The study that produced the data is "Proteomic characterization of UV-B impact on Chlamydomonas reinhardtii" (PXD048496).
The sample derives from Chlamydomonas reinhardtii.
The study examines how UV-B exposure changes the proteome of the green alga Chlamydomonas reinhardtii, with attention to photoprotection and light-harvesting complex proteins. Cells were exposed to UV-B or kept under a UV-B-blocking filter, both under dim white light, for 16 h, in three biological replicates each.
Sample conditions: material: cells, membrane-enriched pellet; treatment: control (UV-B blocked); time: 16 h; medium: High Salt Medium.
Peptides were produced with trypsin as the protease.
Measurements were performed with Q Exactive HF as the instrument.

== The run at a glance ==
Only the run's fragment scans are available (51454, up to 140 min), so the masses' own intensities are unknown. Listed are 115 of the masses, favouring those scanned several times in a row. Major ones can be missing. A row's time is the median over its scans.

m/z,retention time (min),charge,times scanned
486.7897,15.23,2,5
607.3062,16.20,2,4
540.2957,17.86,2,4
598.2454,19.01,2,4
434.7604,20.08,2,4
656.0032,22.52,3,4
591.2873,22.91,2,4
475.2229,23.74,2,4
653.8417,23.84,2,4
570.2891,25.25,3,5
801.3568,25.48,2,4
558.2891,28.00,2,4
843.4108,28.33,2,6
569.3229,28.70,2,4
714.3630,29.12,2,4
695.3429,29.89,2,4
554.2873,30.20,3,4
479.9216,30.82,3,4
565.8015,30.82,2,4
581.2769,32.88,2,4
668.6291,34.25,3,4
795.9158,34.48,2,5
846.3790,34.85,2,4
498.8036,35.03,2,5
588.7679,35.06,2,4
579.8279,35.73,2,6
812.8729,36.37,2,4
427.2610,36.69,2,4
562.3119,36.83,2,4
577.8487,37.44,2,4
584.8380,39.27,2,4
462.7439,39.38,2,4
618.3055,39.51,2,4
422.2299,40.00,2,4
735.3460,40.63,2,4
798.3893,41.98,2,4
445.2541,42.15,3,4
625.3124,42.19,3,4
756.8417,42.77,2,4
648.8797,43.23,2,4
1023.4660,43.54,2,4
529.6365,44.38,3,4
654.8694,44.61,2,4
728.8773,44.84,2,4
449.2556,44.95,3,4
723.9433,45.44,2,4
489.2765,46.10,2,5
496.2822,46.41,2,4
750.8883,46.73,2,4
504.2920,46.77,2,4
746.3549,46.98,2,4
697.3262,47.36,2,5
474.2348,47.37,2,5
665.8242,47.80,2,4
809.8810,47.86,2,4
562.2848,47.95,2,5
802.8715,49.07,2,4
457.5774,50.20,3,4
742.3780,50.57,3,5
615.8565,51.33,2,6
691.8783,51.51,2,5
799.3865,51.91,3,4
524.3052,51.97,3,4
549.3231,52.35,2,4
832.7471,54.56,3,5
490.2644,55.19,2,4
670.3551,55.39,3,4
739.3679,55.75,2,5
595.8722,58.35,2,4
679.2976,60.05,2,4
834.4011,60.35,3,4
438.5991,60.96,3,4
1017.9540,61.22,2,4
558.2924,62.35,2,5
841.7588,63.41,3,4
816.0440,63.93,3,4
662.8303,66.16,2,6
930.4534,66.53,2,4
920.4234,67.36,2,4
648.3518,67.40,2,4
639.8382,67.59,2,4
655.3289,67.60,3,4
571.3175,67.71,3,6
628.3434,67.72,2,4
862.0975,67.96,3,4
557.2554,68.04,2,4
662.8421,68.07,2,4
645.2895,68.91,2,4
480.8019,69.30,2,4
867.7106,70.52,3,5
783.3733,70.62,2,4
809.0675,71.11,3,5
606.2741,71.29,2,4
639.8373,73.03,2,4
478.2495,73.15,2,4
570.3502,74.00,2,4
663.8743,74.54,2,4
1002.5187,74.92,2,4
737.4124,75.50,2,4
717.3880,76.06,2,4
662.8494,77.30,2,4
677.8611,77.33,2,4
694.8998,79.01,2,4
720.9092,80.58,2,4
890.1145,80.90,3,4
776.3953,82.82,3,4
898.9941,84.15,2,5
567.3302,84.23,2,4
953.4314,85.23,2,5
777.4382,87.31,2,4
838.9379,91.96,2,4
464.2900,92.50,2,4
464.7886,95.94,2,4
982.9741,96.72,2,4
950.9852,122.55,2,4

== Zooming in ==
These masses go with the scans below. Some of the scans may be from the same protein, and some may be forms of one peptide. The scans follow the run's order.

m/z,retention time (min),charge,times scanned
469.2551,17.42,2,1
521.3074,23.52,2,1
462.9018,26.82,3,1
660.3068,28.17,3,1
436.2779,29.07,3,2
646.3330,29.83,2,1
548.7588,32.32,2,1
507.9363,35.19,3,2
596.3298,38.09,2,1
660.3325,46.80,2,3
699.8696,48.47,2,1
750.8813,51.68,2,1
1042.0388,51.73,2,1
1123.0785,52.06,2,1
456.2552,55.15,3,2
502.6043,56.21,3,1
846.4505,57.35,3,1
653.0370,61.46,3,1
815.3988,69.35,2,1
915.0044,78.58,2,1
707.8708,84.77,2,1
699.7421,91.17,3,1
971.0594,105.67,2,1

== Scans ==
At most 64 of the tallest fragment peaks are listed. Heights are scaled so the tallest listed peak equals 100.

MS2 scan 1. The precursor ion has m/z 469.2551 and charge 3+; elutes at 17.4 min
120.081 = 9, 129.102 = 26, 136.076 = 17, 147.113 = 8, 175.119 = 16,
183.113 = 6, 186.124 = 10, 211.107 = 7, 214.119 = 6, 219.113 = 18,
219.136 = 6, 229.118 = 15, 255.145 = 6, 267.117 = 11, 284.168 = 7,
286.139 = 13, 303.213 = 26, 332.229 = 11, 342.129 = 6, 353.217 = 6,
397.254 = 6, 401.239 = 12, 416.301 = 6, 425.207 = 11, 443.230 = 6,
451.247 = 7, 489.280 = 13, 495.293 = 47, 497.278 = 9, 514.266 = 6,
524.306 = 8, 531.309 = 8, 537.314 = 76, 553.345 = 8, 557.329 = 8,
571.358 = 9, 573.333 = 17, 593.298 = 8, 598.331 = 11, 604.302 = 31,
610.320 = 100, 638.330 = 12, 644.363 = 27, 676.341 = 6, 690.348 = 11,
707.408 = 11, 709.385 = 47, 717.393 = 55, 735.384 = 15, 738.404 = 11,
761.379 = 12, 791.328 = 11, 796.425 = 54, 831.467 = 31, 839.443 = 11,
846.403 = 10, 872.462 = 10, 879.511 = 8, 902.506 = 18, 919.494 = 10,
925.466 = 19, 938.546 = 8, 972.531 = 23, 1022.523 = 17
Candidates, best first:
#1 GVLNPEDQGVLHK: 90%
From: DNA-directed RNA polymerase subunit beta N-terminal section (rpoB1, Q8HTL6)
Marked peaks: a2+ = 129.10; y1+ = 147.11; y2+ = 284.17; int PED = 342.13; y3+ = 397.25; y5+ = 553.35; b6-NH3+ = 593.30; b6+ = 610.32; y7+ = 796.43; y8+ = 925.47; y9+ = 1022.52

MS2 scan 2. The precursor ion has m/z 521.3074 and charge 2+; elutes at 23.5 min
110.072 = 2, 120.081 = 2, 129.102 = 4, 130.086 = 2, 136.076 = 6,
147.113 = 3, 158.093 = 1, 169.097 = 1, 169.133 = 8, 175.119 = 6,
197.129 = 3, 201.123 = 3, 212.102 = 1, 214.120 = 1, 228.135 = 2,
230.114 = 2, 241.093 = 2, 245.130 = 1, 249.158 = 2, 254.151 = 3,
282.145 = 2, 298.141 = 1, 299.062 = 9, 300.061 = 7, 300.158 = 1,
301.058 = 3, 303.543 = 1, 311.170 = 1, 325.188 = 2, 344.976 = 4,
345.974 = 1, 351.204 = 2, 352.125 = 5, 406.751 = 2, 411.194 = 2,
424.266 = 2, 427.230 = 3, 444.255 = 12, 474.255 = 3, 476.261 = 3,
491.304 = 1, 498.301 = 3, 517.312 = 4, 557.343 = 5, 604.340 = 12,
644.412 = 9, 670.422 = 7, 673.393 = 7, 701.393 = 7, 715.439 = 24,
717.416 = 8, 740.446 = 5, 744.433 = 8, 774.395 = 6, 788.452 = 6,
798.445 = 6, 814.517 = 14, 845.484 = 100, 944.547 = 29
Candidates, best first:
#1 PVGALSSALAR: 99%
From: 1-deoxy-D-xylulose-5-phosphate synthase (dxs, O81954)
Marked peaks: y1-NH3+ = 158.09; a2+ = 169.13; y1+ = 175.12; b2+ = 197.13; int LS = 201.12; int VGA = 228.14; b3+ = 254.15; b4+ = 325.19; y5+ = 517.31; y6+ = 604.34; y7+ = 717.42; y8+ = 788.45; y9+ = 845.48; y10+ = 944.55

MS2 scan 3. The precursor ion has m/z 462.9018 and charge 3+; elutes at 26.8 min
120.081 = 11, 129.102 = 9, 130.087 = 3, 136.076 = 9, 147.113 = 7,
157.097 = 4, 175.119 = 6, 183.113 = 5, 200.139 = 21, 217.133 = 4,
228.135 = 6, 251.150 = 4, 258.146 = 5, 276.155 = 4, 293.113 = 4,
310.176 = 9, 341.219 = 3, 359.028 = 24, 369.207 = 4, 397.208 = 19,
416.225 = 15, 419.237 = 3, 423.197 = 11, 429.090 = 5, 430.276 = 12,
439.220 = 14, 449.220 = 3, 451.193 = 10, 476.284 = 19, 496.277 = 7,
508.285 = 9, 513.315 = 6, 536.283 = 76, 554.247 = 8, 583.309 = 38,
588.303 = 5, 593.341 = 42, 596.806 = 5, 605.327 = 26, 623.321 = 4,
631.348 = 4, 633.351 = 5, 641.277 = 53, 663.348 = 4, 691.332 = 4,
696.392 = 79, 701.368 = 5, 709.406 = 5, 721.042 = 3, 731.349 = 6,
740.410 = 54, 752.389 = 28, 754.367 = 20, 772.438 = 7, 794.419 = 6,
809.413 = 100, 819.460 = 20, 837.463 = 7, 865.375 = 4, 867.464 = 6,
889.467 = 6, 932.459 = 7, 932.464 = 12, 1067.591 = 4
Candidates, best first:
#1 IHDLGPLSDYEK: 98%
From: Malate dehydrogenase, mitochondrial (Q42686)
Marked peaks: y1-H2O+ = 129.10; y1-NH3+ = 130.09; immonium Y = 136.08; y1+ = 147.11; b2+ = 251.15; y2-H2O+ = 258.15; y2+ = 276.16; int HDLG = 423.20; y3+ = 439.22; a5+ = 508.29; b5+ = 536.28; y4+ = 554.25; y5+ = 641.28; y6+ = 754.37
Likely interfering peptide: NLLSVSYK (2+), giving b2+ = 228.14; y2+ = 310.18; b3+ = 341.22; y3+ = 397.21; y4+ = 496.28; y5+ = 583.31; y6+ = 696.39

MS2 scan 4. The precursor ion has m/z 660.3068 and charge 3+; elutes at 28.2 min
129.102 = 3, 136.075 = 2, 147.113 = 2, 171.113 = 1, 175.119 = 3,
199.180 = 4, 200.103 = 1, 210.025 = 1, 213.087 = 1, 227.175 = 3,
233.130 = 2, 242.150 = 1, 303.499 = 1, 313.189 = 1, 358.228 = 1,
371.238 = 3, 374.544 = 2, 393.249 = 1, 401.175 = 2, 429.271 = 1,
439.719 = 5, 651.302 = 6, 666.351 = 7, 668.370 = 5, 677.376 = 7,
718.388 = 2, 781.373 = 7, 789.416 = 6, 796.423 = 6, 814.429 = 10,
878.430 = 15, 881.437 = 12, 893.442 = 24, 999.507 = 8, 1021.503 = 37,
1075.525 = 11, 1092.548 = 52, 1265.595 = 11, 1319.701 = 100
Candidates, best first:
#1 GC[Carbamidomethyl]AQEHFGITPDLTTM[Oxidation]GK: 90%
From: Glutamate-1-semialdehyde 2,1-aminomutase, chloroplastic (GSA, Q39566)
Marked peaks: y1-H2O+ = 129.10; y1+ = 147.11; y8++ = 439.72; y6+ = 666.35; y7+ = 781.37; y8-CH4SO+ = 814.43; y8+ = 878.43; y16++ = 881.44; y10-NH3+ = 1075.53

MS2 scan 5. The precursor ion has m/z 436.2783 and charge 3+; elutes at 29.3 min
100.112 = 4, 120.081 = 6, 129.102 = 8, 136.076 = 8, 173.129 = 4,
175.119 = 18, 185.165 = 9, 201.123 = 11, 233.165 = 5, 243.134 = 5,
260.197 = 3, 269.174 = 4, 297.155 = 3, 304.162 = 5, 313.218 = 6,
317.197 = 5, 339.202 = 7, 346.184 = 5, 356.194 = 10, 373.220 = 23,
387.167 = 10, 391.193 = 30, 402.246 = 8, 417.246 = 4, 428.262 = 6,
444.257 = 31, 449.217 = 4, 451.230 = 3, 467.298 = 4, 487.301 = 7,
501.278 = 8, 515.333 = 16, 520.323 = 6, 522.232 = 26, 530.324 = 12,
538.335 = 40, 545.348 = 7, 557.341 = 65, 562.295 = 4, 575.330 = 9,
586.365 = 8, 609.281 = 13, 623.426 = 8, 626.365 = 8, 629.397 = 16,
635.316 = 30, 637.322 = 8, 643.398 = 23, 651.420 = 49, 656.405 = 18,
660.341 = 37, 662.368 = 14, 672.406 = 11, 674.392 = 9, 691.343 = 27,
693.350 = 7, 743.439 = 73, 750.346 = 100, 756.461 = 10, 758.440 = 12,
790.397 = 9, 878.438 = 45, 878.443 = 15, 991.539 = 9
Candidates, best first:
#1 KALPGALVLAPTR: 99%
From: RNA helicase (CHLRE_10g427700v5, A0A2K3D9L7)
Marked peaks: y1+ = 175.12; int ALPG = 339.20; y3-NH3+ = 356.19; y3+ = 373.22; y4+ = 444.26; b5+ = 467.30; b6-H2O+ = 520.32; b6+ = 538.34; y11-H2O++ = 545.35; y5+ = 557.34; a7+ = 623.43; b7+ = 651.42; y6+ = 656.41
Likely interfering peptide: NTVIKDLMSER (3+), giving y2+ = 304.16; y3+ = 391.19; y4+ = 522.23; y5+ = 635.32; y6+ = 750.35; y7+ = 878.44

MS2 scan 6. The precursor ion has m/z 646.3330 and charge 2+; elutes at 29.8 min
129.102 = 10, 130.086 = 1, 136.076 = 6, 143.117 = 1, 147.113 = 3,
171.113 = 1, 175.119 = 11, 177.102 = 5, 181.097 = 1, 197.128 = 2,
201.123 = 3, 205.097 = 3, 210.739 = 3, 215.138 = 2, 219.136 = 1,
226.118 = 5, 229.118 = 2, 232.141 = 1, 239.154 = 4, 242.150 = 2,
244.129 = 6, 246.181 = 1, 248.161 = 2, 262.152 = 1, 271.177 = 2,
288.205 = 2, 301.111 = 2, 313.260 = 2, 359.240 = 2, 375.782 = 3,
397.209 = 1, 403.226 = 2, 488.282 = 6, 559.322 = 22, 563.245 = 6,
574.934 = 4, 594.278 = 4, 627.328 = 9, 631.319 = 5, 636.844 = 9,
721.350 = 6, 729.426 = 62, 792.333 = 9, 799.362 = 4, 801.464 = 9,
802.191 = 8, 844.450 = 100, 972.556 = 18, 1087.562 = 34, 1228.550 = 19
Candidates, best first:
#1 GFDKDGLAEALR: 99%
From: Malate dehydrogenase, mitochondrial (Q42686)
Marked peaks: int GL-CO = 143.12; int GL = 171.11; y1+ = 175.12; a2+ = 177.10; b2+ = 205.10; int GLA = 242.15; int DK = 244.13; y2-NH3+ = 271.18; y2+ = 288.21; y3+ = 359.24; y4+ = 488.28; y5+ = 559.32; b5+ = 563.25; y7+ = 729.43; y8+ = 844.45; y9+ = 972.56; y10+ = 1087.56

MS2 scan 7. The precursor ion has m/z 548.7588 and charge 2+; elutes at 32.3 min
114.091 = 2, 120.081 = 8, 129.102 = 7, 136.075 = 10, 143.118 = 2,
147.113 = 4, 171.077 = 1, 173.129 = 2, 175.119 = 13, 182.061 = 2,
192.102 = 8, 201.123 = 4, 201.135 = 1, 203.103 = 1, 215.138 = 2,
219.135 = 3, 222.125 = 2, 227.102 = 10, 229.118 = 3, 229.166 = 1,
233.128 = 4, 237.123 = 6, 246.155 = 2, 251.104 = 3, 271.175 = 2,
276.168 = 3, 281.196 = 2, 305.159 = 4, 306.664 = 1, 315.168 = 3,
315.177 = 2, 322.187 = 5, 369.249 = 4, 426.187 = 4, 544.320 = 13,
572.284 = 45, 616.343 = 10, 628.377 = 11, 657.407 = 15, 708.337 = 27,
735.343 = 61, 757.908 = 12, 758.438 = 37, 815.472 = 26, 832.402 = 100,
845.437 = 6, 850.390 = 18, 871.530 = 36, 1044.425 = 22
Candidates, best first:
#1 YTPYSYFR: 99%
From: 5'-nucleotidase (CHLRE_13g573150v5, A0A2K3CZW1)
Marked peaks: immonium F = 120.08; immonium Y = 136.08; y1+ = 175.12; a2+ = 237.12; int YS = 251.10; y2-NH3+ = 305.16; y2+ = 322.19; y4+ = 572.28; y5+ = 735.34; y6+ = 832.40

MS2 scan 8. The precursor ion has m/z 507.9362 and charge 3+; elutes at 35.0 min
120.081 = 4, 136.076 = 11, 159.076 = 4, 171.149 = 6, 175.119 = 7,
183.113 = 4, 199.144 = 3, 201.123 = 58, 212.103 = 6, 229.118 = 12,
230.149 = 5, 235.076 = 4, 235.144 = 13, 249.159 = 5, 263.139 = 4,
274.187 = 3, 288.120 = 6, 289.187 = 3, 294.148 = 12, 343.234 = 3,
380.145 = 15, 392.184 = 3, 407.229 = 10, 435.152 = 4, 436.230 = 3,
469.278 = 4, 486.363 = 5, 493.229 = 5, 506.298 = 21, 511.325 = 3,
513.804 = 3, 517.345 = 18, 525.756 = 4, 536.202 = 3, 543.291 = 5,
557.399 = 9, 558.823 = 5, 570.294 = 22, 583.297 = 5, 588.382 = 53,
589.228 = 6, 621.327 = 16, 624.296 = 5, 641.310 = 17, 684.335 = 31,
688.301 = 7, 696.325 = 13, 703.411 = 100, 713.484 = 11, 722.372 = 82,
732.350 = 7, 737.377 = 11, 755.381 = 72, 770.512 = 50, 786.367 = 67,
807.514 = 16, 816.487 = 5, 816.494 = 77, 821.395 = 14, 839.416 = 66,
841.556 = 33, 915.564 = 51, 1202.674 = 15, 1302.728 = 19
Candidates, best first:
#1 ATM[Oxidation]SAEVLDALTKR: 99%
From: Malate dehydrogenase, mitochondrial (Q42686)
Marked peaks: y1+ = 175.12; int SAE = 288.12; int LTK = 343.23; int M[Oxidation]SAE = 435.15; y9-H2O++ = 513.80; y4+ = 517.35; y5+ = 588.38; b6-H2O+ = 589.23; b7-H2O+ = 688.30; y6+ = 703.41; y7+ = 816.49; y8+ = 915.56; y11+ = 1202.67

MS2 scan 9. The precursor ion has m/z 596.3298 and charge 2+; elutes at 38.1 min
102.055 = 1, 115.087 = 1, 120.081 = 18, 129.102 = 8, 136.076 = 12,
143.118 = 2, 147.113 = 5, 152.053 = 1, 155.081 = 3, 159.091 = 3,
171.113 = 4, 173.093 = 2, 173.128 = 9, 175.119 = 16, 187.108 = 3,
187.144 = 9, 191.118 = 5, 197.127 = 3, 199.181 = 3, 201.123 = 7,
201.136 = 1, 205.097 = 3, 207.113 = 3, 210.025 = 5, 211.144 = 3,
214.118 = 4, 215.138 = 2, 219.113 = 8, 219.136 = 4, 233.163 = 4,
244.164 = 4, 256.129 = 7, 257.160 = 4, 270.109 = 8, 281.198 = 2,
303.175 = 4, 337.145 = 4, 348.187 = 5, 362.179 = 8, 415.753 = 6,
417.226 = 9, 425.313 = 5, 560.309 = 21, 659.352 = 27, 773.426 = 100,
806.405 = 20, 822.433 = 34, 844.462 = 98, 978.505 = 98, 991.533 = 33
Candidates, best first:
#1 SLFAGGVAGGLSR: 90%
From: Mitochondrial carrier protein (CHLRE_03g202400v5, A0A2K3DZB9)
Marked peaks: immonium F = 120.08; int VA-CO = 143.12; int VA = 171.11; a2+ = 173.13; y1+ = 175.12; int FA-CO = 191.12; b2+ = 201.12; int GGV = 214.12; int FA = 219.11; b3+ = 348.19; y6+ = 560.31; y9+ = 773.43; y10+ = 844.46; y11+ = 991.53

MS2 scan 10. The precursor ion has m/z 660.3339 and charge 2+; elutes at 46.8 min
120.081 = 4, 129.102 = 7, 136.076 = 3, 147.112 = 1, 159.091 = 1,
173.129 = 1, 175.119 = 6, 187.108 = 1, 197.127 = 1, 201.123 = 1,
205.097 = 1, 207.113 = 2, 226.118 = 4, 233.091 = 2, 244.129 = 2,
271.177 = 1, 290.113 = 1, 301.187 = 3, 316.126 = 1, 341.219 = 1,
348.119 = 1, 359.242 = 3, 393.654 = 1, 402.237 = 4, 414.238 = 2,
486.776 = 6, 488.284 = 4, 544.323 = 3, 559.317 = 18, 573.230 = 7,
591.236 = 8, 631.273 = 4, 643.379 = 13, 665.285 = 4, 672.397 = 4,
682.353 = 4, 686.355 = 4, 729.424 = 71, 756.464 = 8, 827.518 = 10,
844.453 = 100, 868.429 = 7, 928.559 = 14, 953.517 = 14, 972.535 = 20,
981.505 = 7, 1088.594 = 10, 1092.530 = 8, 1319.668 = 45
Against scan 6, the neutral mass is about 28.00 Da heavier. The peaks in common include that scan's y1+, y3+, y4+, y5+, y7+, y8+ and y9+. Moved by the same mass: that scan's b5+ to 591.24.
Candidates, best first:
#1 [Formyl]-GFDKDGLAEALR: 85%
From: Malate dehydrogenase, mitochondrial (Q42686)
Marked peaks: immonium F = 120.08; y1+ = 175.12; a2+ = 205.10; b2+ = 233.09; int DK = 244.13; y2-NH3+ = 271.18; b6-NH3++ = 316.13; b3+ = 348.12; y3+ = 359.24; y9++ = 486.78; y4+ = 488.28; y5+ = 559.32; b5-H2O+ = 573.23; b5+ = 591.24; y6+ = 672.40; y7+ = 729.42; y8+ = 844.45; y9+ = 972.54

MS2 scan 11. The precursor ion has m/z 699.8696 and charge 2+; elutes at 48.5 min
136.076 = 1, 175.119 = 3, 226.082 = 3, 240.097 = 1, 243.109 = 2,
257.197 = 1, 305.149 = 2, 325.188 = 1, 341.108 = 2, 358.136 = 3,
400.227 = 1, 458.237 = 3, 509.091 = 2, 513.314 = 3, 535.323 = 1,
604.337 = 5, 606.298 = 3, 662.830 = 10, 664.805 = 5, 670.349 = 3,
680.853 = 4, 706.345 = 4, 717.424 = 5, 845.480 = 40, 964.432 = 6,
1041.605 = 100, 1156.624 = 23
Relative to scan 2, the neutral mass is about 357.12 Da heavier. Recurring here: that scan's y1+, y6+, y7+ and y9+.
Candidates, best first:
#1 NQDPVGALSSALAR: 90%
From: 1-deoxy-D-xylulose-5-phosphate synthase (dxs, O81954)
Marked peaks: y1+ = 175.12; b2-NH3+ = 226.08; b2+ = 243.11; int PVGA = 325.19; b3-NH3+ = 341.11; b3+ = 358.14; y6+ = 604.34; y7+ = 717.42; y9+ = 845.48; y11+ = 1041.61; y12+ = 1156.62

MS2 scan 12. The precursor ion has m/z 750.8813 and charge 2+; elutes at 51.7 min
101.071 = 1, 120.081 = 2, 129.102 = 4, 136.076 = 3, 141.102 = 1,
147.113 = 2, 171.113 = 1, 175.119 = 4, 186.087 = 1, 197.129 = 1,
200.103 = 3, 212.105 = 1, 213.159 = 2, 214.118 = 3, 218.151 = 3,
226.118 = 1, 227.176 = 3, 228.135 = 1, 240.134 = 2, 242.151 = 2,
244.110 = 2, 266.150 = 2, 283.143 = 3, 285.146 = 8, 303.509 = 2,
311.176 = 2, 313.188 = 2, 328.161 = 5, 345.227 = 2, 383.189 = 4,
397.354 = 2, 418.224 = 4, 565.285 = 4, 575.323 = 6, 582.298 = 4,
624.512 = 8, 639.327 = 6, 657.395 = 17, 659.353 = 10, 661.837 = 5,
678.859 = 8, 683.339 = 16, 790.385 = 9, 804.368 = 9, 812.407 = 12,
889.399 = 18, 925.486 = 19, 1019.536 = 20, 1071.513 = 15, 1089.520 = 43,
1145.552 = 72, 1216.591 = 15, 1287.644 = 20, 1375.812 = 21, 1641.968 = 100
Candidates, best first:
#1 VNAAGYIETPFYR: 99%
From: DNA-directed RNA polymerase subunit beta N-terminal section (rpoB1, Q8HTL6)
Marked peaks: immonium F = 120.08; immonium Y = 136.08; y1+ = 175.12; int AAG = 200.10; b2+ = 214.12; y4-NH3+ = 565.29; y4+ = 582.30; y5+ = 683.34; y6+ = 812.41; y7+ = 925.49; y8-NH3+ = 1071.51; y9+ = 1145.55; y10+ = 1216.59; y11+ = 1287.64

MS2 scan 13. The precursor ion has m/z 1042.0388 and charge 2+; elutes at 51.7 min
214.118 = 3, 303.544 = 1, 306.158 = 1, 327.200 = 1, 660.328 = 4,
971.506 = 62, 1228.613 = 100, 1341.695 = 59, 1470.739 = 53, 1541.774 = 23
Candidates, best first:
#1 AAAINTAELGEAPLTGGELER: 90%
From: SET domain-containing protein (CHLRE_16g664000v5, A0A2K3CTQ7)
Marked peaks: b3+ = 214.12; b4+ = 327.20; y6+ = 660.33; y9+ = 971.51; y12+ = 1228.61; y13+ = 1341.70; y14+ = 1470.74; y15+ = 1541.77

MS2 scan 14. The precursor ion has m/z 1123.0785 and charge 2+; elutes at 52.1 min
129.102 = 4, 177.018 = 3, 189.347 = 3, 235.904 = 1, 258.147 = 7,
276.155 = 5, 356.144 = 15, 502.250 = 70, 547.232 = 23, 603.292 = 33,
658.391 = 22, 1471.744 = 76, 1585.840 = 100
Candidates, best first:
#1 VGSSTDLIVQHIEYVTPEEK isolated at M+1: 90%
From: RNA helicase (CHLRE_10g427700v5, A0A2K3D9L7)
Marked peaks: a2+ = 129.10; y2-H2O+ = 258.15; y2+ = 276.16; int PEE = 356.14; y4+ = 502.25; b6+ = 547.23; y5+ = 603.29; y12+ = 1471.74

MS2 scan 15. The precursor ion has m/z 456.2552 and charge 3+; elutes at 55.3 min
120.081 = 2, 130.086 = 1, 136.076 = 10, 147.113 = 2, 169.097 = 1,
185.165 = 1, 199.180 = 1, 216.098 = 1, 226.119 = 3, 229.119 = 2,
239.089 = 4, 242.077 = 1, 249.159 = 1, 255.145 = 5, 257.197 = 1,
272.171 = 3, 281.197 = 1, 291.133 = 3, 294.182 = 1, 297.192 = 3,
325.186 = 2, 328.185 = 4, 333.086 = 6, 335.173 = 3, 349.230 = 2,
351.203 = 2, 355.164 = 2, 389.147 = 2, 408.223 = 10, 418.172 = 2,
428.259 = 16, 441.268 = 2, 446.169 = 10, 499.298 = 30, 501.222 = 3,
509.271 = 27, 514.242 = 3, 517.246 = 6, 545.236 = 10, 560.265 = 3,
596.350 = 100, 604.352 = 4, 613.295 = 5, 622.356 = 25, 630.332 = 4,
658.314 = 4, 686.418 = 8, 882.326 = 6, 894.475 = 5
Candidates, best first:
#1 GC[Carbamidomethyl]DLVIIPAGVPR: 99%
From: Malate dehydrogenase, mitochondrial (Q42686)
Marked peaks: int PA = 169.10; int PAG = 226.12; int DL = 229.12; y2-NH3+ = 255.15; y2+ = 272.17; int PAGV = 325.19; int DLV = 328.19; b3+ = 333.09; int C[Carbamidomethyl]DL = 389.15; a4+ = 418.17; y4+ = 428.26; int DLVI = 441.27; b4+ = 446.17; y5+ = 499.30; a5+ = 517.25; b5+ = 545.24; y6+ = 596.35; b6+ = 658.31

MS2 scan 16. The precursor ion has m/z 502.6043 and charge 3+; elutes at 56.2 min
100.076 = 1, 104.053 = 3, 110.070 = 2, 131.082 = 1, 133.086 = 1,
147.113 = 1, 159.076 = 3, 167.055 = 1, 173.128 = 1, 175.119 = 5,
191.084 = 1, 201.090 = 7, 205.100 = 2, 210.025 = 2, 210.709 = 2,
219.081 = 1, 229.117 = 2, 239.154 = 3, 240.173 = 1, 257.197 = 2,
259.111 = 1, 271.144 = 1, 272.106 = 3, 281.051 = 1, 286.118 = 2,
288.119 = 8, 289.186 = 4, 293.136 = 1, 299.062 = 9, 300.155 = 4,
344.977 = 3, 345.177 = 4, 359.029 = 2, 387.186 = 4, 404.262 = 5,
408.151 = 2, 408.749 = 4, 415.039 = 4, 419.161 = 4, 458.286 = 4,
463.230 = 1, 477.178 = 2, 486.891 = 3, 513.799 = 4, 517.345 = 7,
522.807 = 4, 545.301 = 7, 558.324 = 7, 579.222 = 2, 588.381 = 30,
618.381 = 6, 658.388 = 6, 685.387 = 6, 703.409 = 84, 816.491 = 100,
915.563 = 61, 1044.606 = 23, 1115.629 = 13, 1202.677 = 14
Against scan 8, this peptide measures about 16.00 Da lighter. Shared peaks include that scan's y1+, y4+, y5+, y6+, y7+, y8+ and y11+.
Candidates, best first:
#1 ATMSAEVLDALTKR: 99%
From: Malate dehydrogenase, mitochondrial (Q42686)
Marked peaks: immonium M = 104.05; int SA-CO = 131.08; int SA = 159.08; y1+ = 175.12; int MS-CO = 191.08; int MS = 219.08; int EV = 229.12; b3-H2O+ = 286.12; int SAE = 288.12; int AEV = 300.16; int SAEV = 387.19; y3+ = 404.26; y7++ = 408.75; int MSAE = 419.16; y8++ = 458.29; y9-H2O++ = 513.80; y4+ = 517.35; y9++ = 522.81; y10++ = 558.32; y5+ = 588.38; y6+ = 703.41; y7+ = 816.49; y8+ = 915.56; y9+ = 1044.61; y11+ = 1202.68

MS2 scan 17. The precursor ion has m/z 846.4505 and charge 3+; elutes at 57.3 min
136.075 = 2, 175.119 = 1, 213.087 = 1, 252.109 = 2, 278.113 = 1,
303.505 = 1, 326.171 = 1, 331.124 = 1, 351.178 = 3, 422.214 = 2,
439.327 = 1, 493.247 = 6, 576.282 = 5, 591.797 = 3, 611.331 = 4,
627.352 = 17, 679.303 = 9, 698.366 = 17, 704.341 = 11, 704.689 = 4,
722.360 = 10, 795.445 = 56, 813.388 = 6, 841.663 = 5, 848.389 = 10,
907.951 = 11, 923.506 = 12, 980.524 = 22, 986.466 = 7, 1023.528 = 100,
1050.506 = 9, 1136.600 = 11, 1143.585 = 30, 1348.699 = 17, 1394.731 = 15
Candidates, best first:
#1 FTYM[Oxidation]TGLRPVVIYGGAPAPNQLR: 90%
From: RNA helicase (CHLRE_10g427700v5, A0A2K3D9L7)
Marked peaks: immonium Y = 136.08; y1+ = 175.12; int YGG = 278.11; b10++ = 591.80; y5+ = 627.35; y7+ = 795.45; y9+ = 923.51; y10+ = 980.52; b8+ = 986.47; y21-NH3++ = 1136.60; y11+ = 1143.59; b12+ = 1394.73

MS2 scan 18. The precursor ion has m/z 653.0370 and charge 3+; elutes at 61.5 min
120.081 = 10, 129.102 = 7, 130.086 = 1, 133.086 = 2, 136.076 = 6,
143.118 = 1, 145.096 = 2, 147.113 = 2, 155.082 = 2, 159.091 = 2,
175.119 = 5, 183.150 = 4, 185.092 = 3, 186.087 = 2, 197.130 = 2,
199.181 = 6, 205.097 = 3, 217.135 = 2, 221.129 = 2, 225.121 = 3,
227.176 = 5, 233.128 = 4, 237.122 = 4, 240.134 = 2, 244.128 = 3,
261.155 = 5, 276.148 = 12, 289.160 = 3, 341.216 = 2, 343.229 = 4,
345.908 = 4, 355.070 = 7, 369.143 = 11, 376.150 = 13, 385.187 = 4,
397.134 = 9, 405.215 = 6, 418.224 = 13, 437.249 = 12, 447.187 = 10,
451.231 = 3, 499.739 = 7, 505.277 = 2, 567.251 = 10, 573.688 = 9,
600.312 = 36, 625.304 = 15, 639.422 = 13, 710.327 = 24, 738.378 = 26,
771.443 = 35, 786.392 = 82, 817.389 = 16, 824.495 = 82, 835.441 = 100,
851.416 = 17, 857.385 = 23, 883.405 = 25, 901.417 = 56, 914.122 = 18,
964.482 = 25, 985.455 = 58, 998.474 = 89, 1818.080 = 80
Candidates, best first:
#1 KVAVLGAAGGIGQPLSM[Oxidation]LMK: 65%
#2 KVAVLGAAGGIGQPLSMLM[Oxidation]K: 20%
From: Malate dehydrogenase, mitochondrial (Q42686)
Marked peaks, assuming the first: y1-H2O+ = 129.10; y1-NH3+ = 130.09; y1+ = 147.11; int AGG = 186.09; int AVLG = 341.22; y7++ = 418.22; y5+ = 625.30; b7+ = 639.42; y7-CH4SO+ = 771.44; b10+ = 824.50; y7+ = 835.44

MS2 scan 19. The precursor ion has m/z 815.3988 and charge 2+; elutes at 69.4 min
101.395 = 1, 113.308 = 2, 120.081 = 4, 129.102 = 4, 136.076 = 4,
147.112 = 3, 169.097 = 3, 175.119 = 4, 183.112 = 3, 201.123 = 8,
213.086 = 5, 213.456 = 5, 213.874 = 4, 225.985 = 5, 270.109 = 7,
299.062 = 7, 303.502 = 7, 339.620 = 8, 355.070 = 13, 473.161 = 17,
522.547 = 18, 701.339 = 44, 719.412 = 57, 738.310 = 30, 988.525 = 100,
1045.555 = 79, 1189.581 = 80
Candidates, best first:
#1 DLPDGSGPGDLGGLFGR: 90%
From: SET domain-containing protein (CHLRE_16g664000v5, A0A2K3CTQ7)
Marked peaks: immonium F = 120.08; y1+ = 175.12; a2+ = 201.12; int PD = 213.09; int PDG = 270.11; y15++ = 701.34; y7+ = 719.41; y10+ = 988.53; y11+ = 1045.56; y13+ = 1189.58

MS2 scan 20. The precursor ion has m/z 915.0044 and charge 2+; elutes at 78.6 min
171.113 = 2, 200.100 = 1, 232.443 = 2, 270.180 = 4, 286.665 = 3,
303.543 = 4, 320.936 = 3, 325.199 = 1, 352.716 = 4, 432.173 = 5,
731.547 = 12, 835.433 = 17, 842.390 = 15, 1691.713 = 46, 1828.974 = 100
Candidates, best first:
#1 VAVLGAAGGIGQPLSM[Oxidation]LMK: 30%
#2 VAVLGAAGGIGQPLSMLM[Oxidation]K: 30%
From: Malate dehydrogenase, mitochondrial (Q42686), if the peptide is right
Marked peaks, assuming the first: b2+ = 171.11; b3+ = 270.18; y7+ = 835.43

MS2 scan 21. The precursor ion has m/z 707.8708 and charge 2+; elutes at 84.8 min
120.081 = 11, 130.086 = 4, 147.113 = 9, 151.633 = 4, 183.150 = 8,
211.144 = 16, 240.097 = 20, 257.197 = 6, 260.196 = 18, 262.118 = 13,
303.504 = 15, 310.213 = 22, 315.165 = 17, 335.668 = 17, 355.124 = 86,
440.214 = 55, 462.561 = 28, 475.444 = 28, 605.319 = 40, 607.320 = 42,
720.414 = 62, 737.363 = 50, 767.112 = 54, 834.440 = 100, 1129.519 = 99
Candidates, best first:
#1 [Gln->pyro-Glu]-QQDLINLFQQGK: 99%
From: GYF domain-containing protein (CHLRE_12g553550v5, A0A2K3D5Z1)
Marked peaks: immonium F = 120.08; y1-NH3+ = 130.09; y1+ = 147.11; b2+ = 240.10; y3-NH3+ = 315.17; b3+ = 355.12; y5+ = 607.32; y7+ = 834.44

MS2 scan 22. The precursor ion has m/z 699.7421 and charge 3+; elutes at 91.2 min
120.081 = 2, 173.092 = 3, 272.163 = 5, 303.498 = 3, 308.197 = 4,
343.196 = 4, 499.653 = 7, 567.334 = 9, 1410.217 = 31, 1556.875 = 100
Candidates, best first:
#1 TAVAVVPPLPIFSPELYKR: 60%
From: DNA-directed RNA polymerase subunit beta C-terminal section (rpoB2, Q8HTL7), if the peptide is right
Marked peaks: immonium F = 120.08; b2+ = 173.09; b3+ = 272.16; int PPL = 308.20; b4+ = 343.20; y13+ = 1556.88

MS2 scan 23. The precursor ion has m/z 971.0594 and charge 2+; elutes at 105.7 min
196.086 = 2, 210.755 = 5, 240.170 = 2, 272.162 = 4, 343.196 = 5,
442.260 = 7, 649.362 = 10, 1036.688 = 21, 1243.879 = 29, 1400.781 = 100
Candidates, best first:
#1 TAVAVVPPLPIFSPELYK: 90%
From: DNA-directed RNA polymerase subunit beta C-terminal section (rpoB2, Q8HTL7)
Marked peaks: b3+ = 272.16; b4+ = 343.20; b5+ = 442.26; y5+ = 649.36; y12+ = 1400.78

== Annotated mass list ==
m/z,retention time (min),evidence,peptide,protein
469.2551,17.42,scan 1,GVLNPEDQGVLHK,rpoB1
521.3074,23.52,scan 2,PVGALSSALAR,dxs
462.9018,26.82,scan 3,IHDLGPLSDYEK,"Malate dehydrogenase, mitochondrial (Q42686)"
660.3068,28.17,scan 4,GC[Carbamidomethyl]AQEHFGITPDLTTM[Oxidation]GK,GSA
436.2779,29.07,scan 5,KALPGALVLAPTR,RNA helicase (A0A2K3D9L7)
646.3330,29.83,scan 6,GFDKDGLAEALR,"Malate dehydrogenase, mitochondrial (Q42686)"
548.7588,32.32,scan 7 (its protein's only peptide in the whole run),YTPYSYFR,5'-nucleotidase (A0A2K3CZW1) (rests on one peptide)
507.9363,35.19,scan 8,ATM[Oxidation]SAEVLDALTKR,"Malate dehydrogenase, mitochondrial (Q42686)"
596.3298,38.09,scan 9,SLFAGGVAGGLSR,Mitochondrial carrier protein (A0A2K3DZB9)
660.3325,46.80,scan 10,[Formyl]-GFDKDGLAEALR,"Malate dehydrogenase, mitochondrial (Q42686)"
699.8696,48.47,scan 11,NQDPVGALSSALAR,dxs
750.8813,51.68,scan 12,VNAAGYIETPFYR,rpoB1
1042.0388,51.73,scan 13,AAAINTAELGEAPLTGGELER,SET domain-containing protein (A0A2K3CTQ7)
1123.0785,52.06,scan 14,VGSSTDLIVQHIEYVTPEEK isolated at M+1,RNA helicase (A0A2K3D9L7)
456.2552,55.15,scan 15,GC[Carbamidomethyl]DLVIIPAGVPR,"Malate dehydrogenase, mitochondrial (Q42686)"
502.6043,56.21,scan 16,ATMSAEVLDALTKR,"Malate dehydrogenase, mitochondrial (Q42686)"
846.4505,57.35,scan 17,FTYM[Oxidation]TGLRPVVIYGGAPAPNQLR,RNA helicase (A0A2K3D9L7)
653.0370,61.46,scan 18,KVAVLGAAGGIGQPLSM[Oxidation]LMK (site uncertain),"Malate dehydrogenase, mitochondrial (Q42686)"
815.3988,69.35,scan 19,DLPDGSGPGDLGGLFGR,SET domain-containing protein (A0A2K3CTQ7)
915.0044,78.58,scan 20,VAVLGAAGGIGQPLSM[Oxidation]LMK (only a guess),"Malate dehydrogenase, mitochondrial (Q42686), if the peptide is right"
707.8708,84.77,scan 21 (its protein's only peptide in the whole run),[Gln->pyro-Glu]-QQDLINLFQQGK,GYF domain-containing protein (A0A2K3D5Z1) (rests on one peptide)
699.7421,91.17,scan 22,TAVAVVPPLPIFSPELYKR (uncertain),"rpoB2, if the peptide is right"
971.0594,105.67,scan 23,TAVAVVPPLPIFSPELYK,rpoB2

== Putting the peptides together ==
- Scans 1 and 12: 2 peptides of DNA-directed RNA polymerase subunit beta N-terminal section (rpoB1, Q8HTL6). These scans cover residues 72-84 and 663-675 of its 822 residues.
- Scans 2 and 11: 2 peptides of 1-deoxy-D-xylulose-5-phosphate synthase (dxs, O81954). These scans cover residues 265-278 of its 735 residues.
- Scans 3, 6, 8, 10, 15, 16 and 18: 5 peptides of Malate dehydrogenase, mitochondrial (Q42686). These scans cover residues 64-83, 117-141, 253-266 and 338-349 of its 373 residues. Scan 20 may belong here too.
- Scans 5, 14 and 17: 3 peptides of RNA helicase (CHLRE_10g427700v5, A0A2K3D9L7). These scans cover residues 238-250, 263-285 and 382-401 of its 646 residues.
- Scans 13 and 19: 2 peptides of SET domain-containing protein (CHLRE_16g664000v5, A0A2K3CTQ7). These scans cover residues 174-194 and 384-400 of its 527 residues.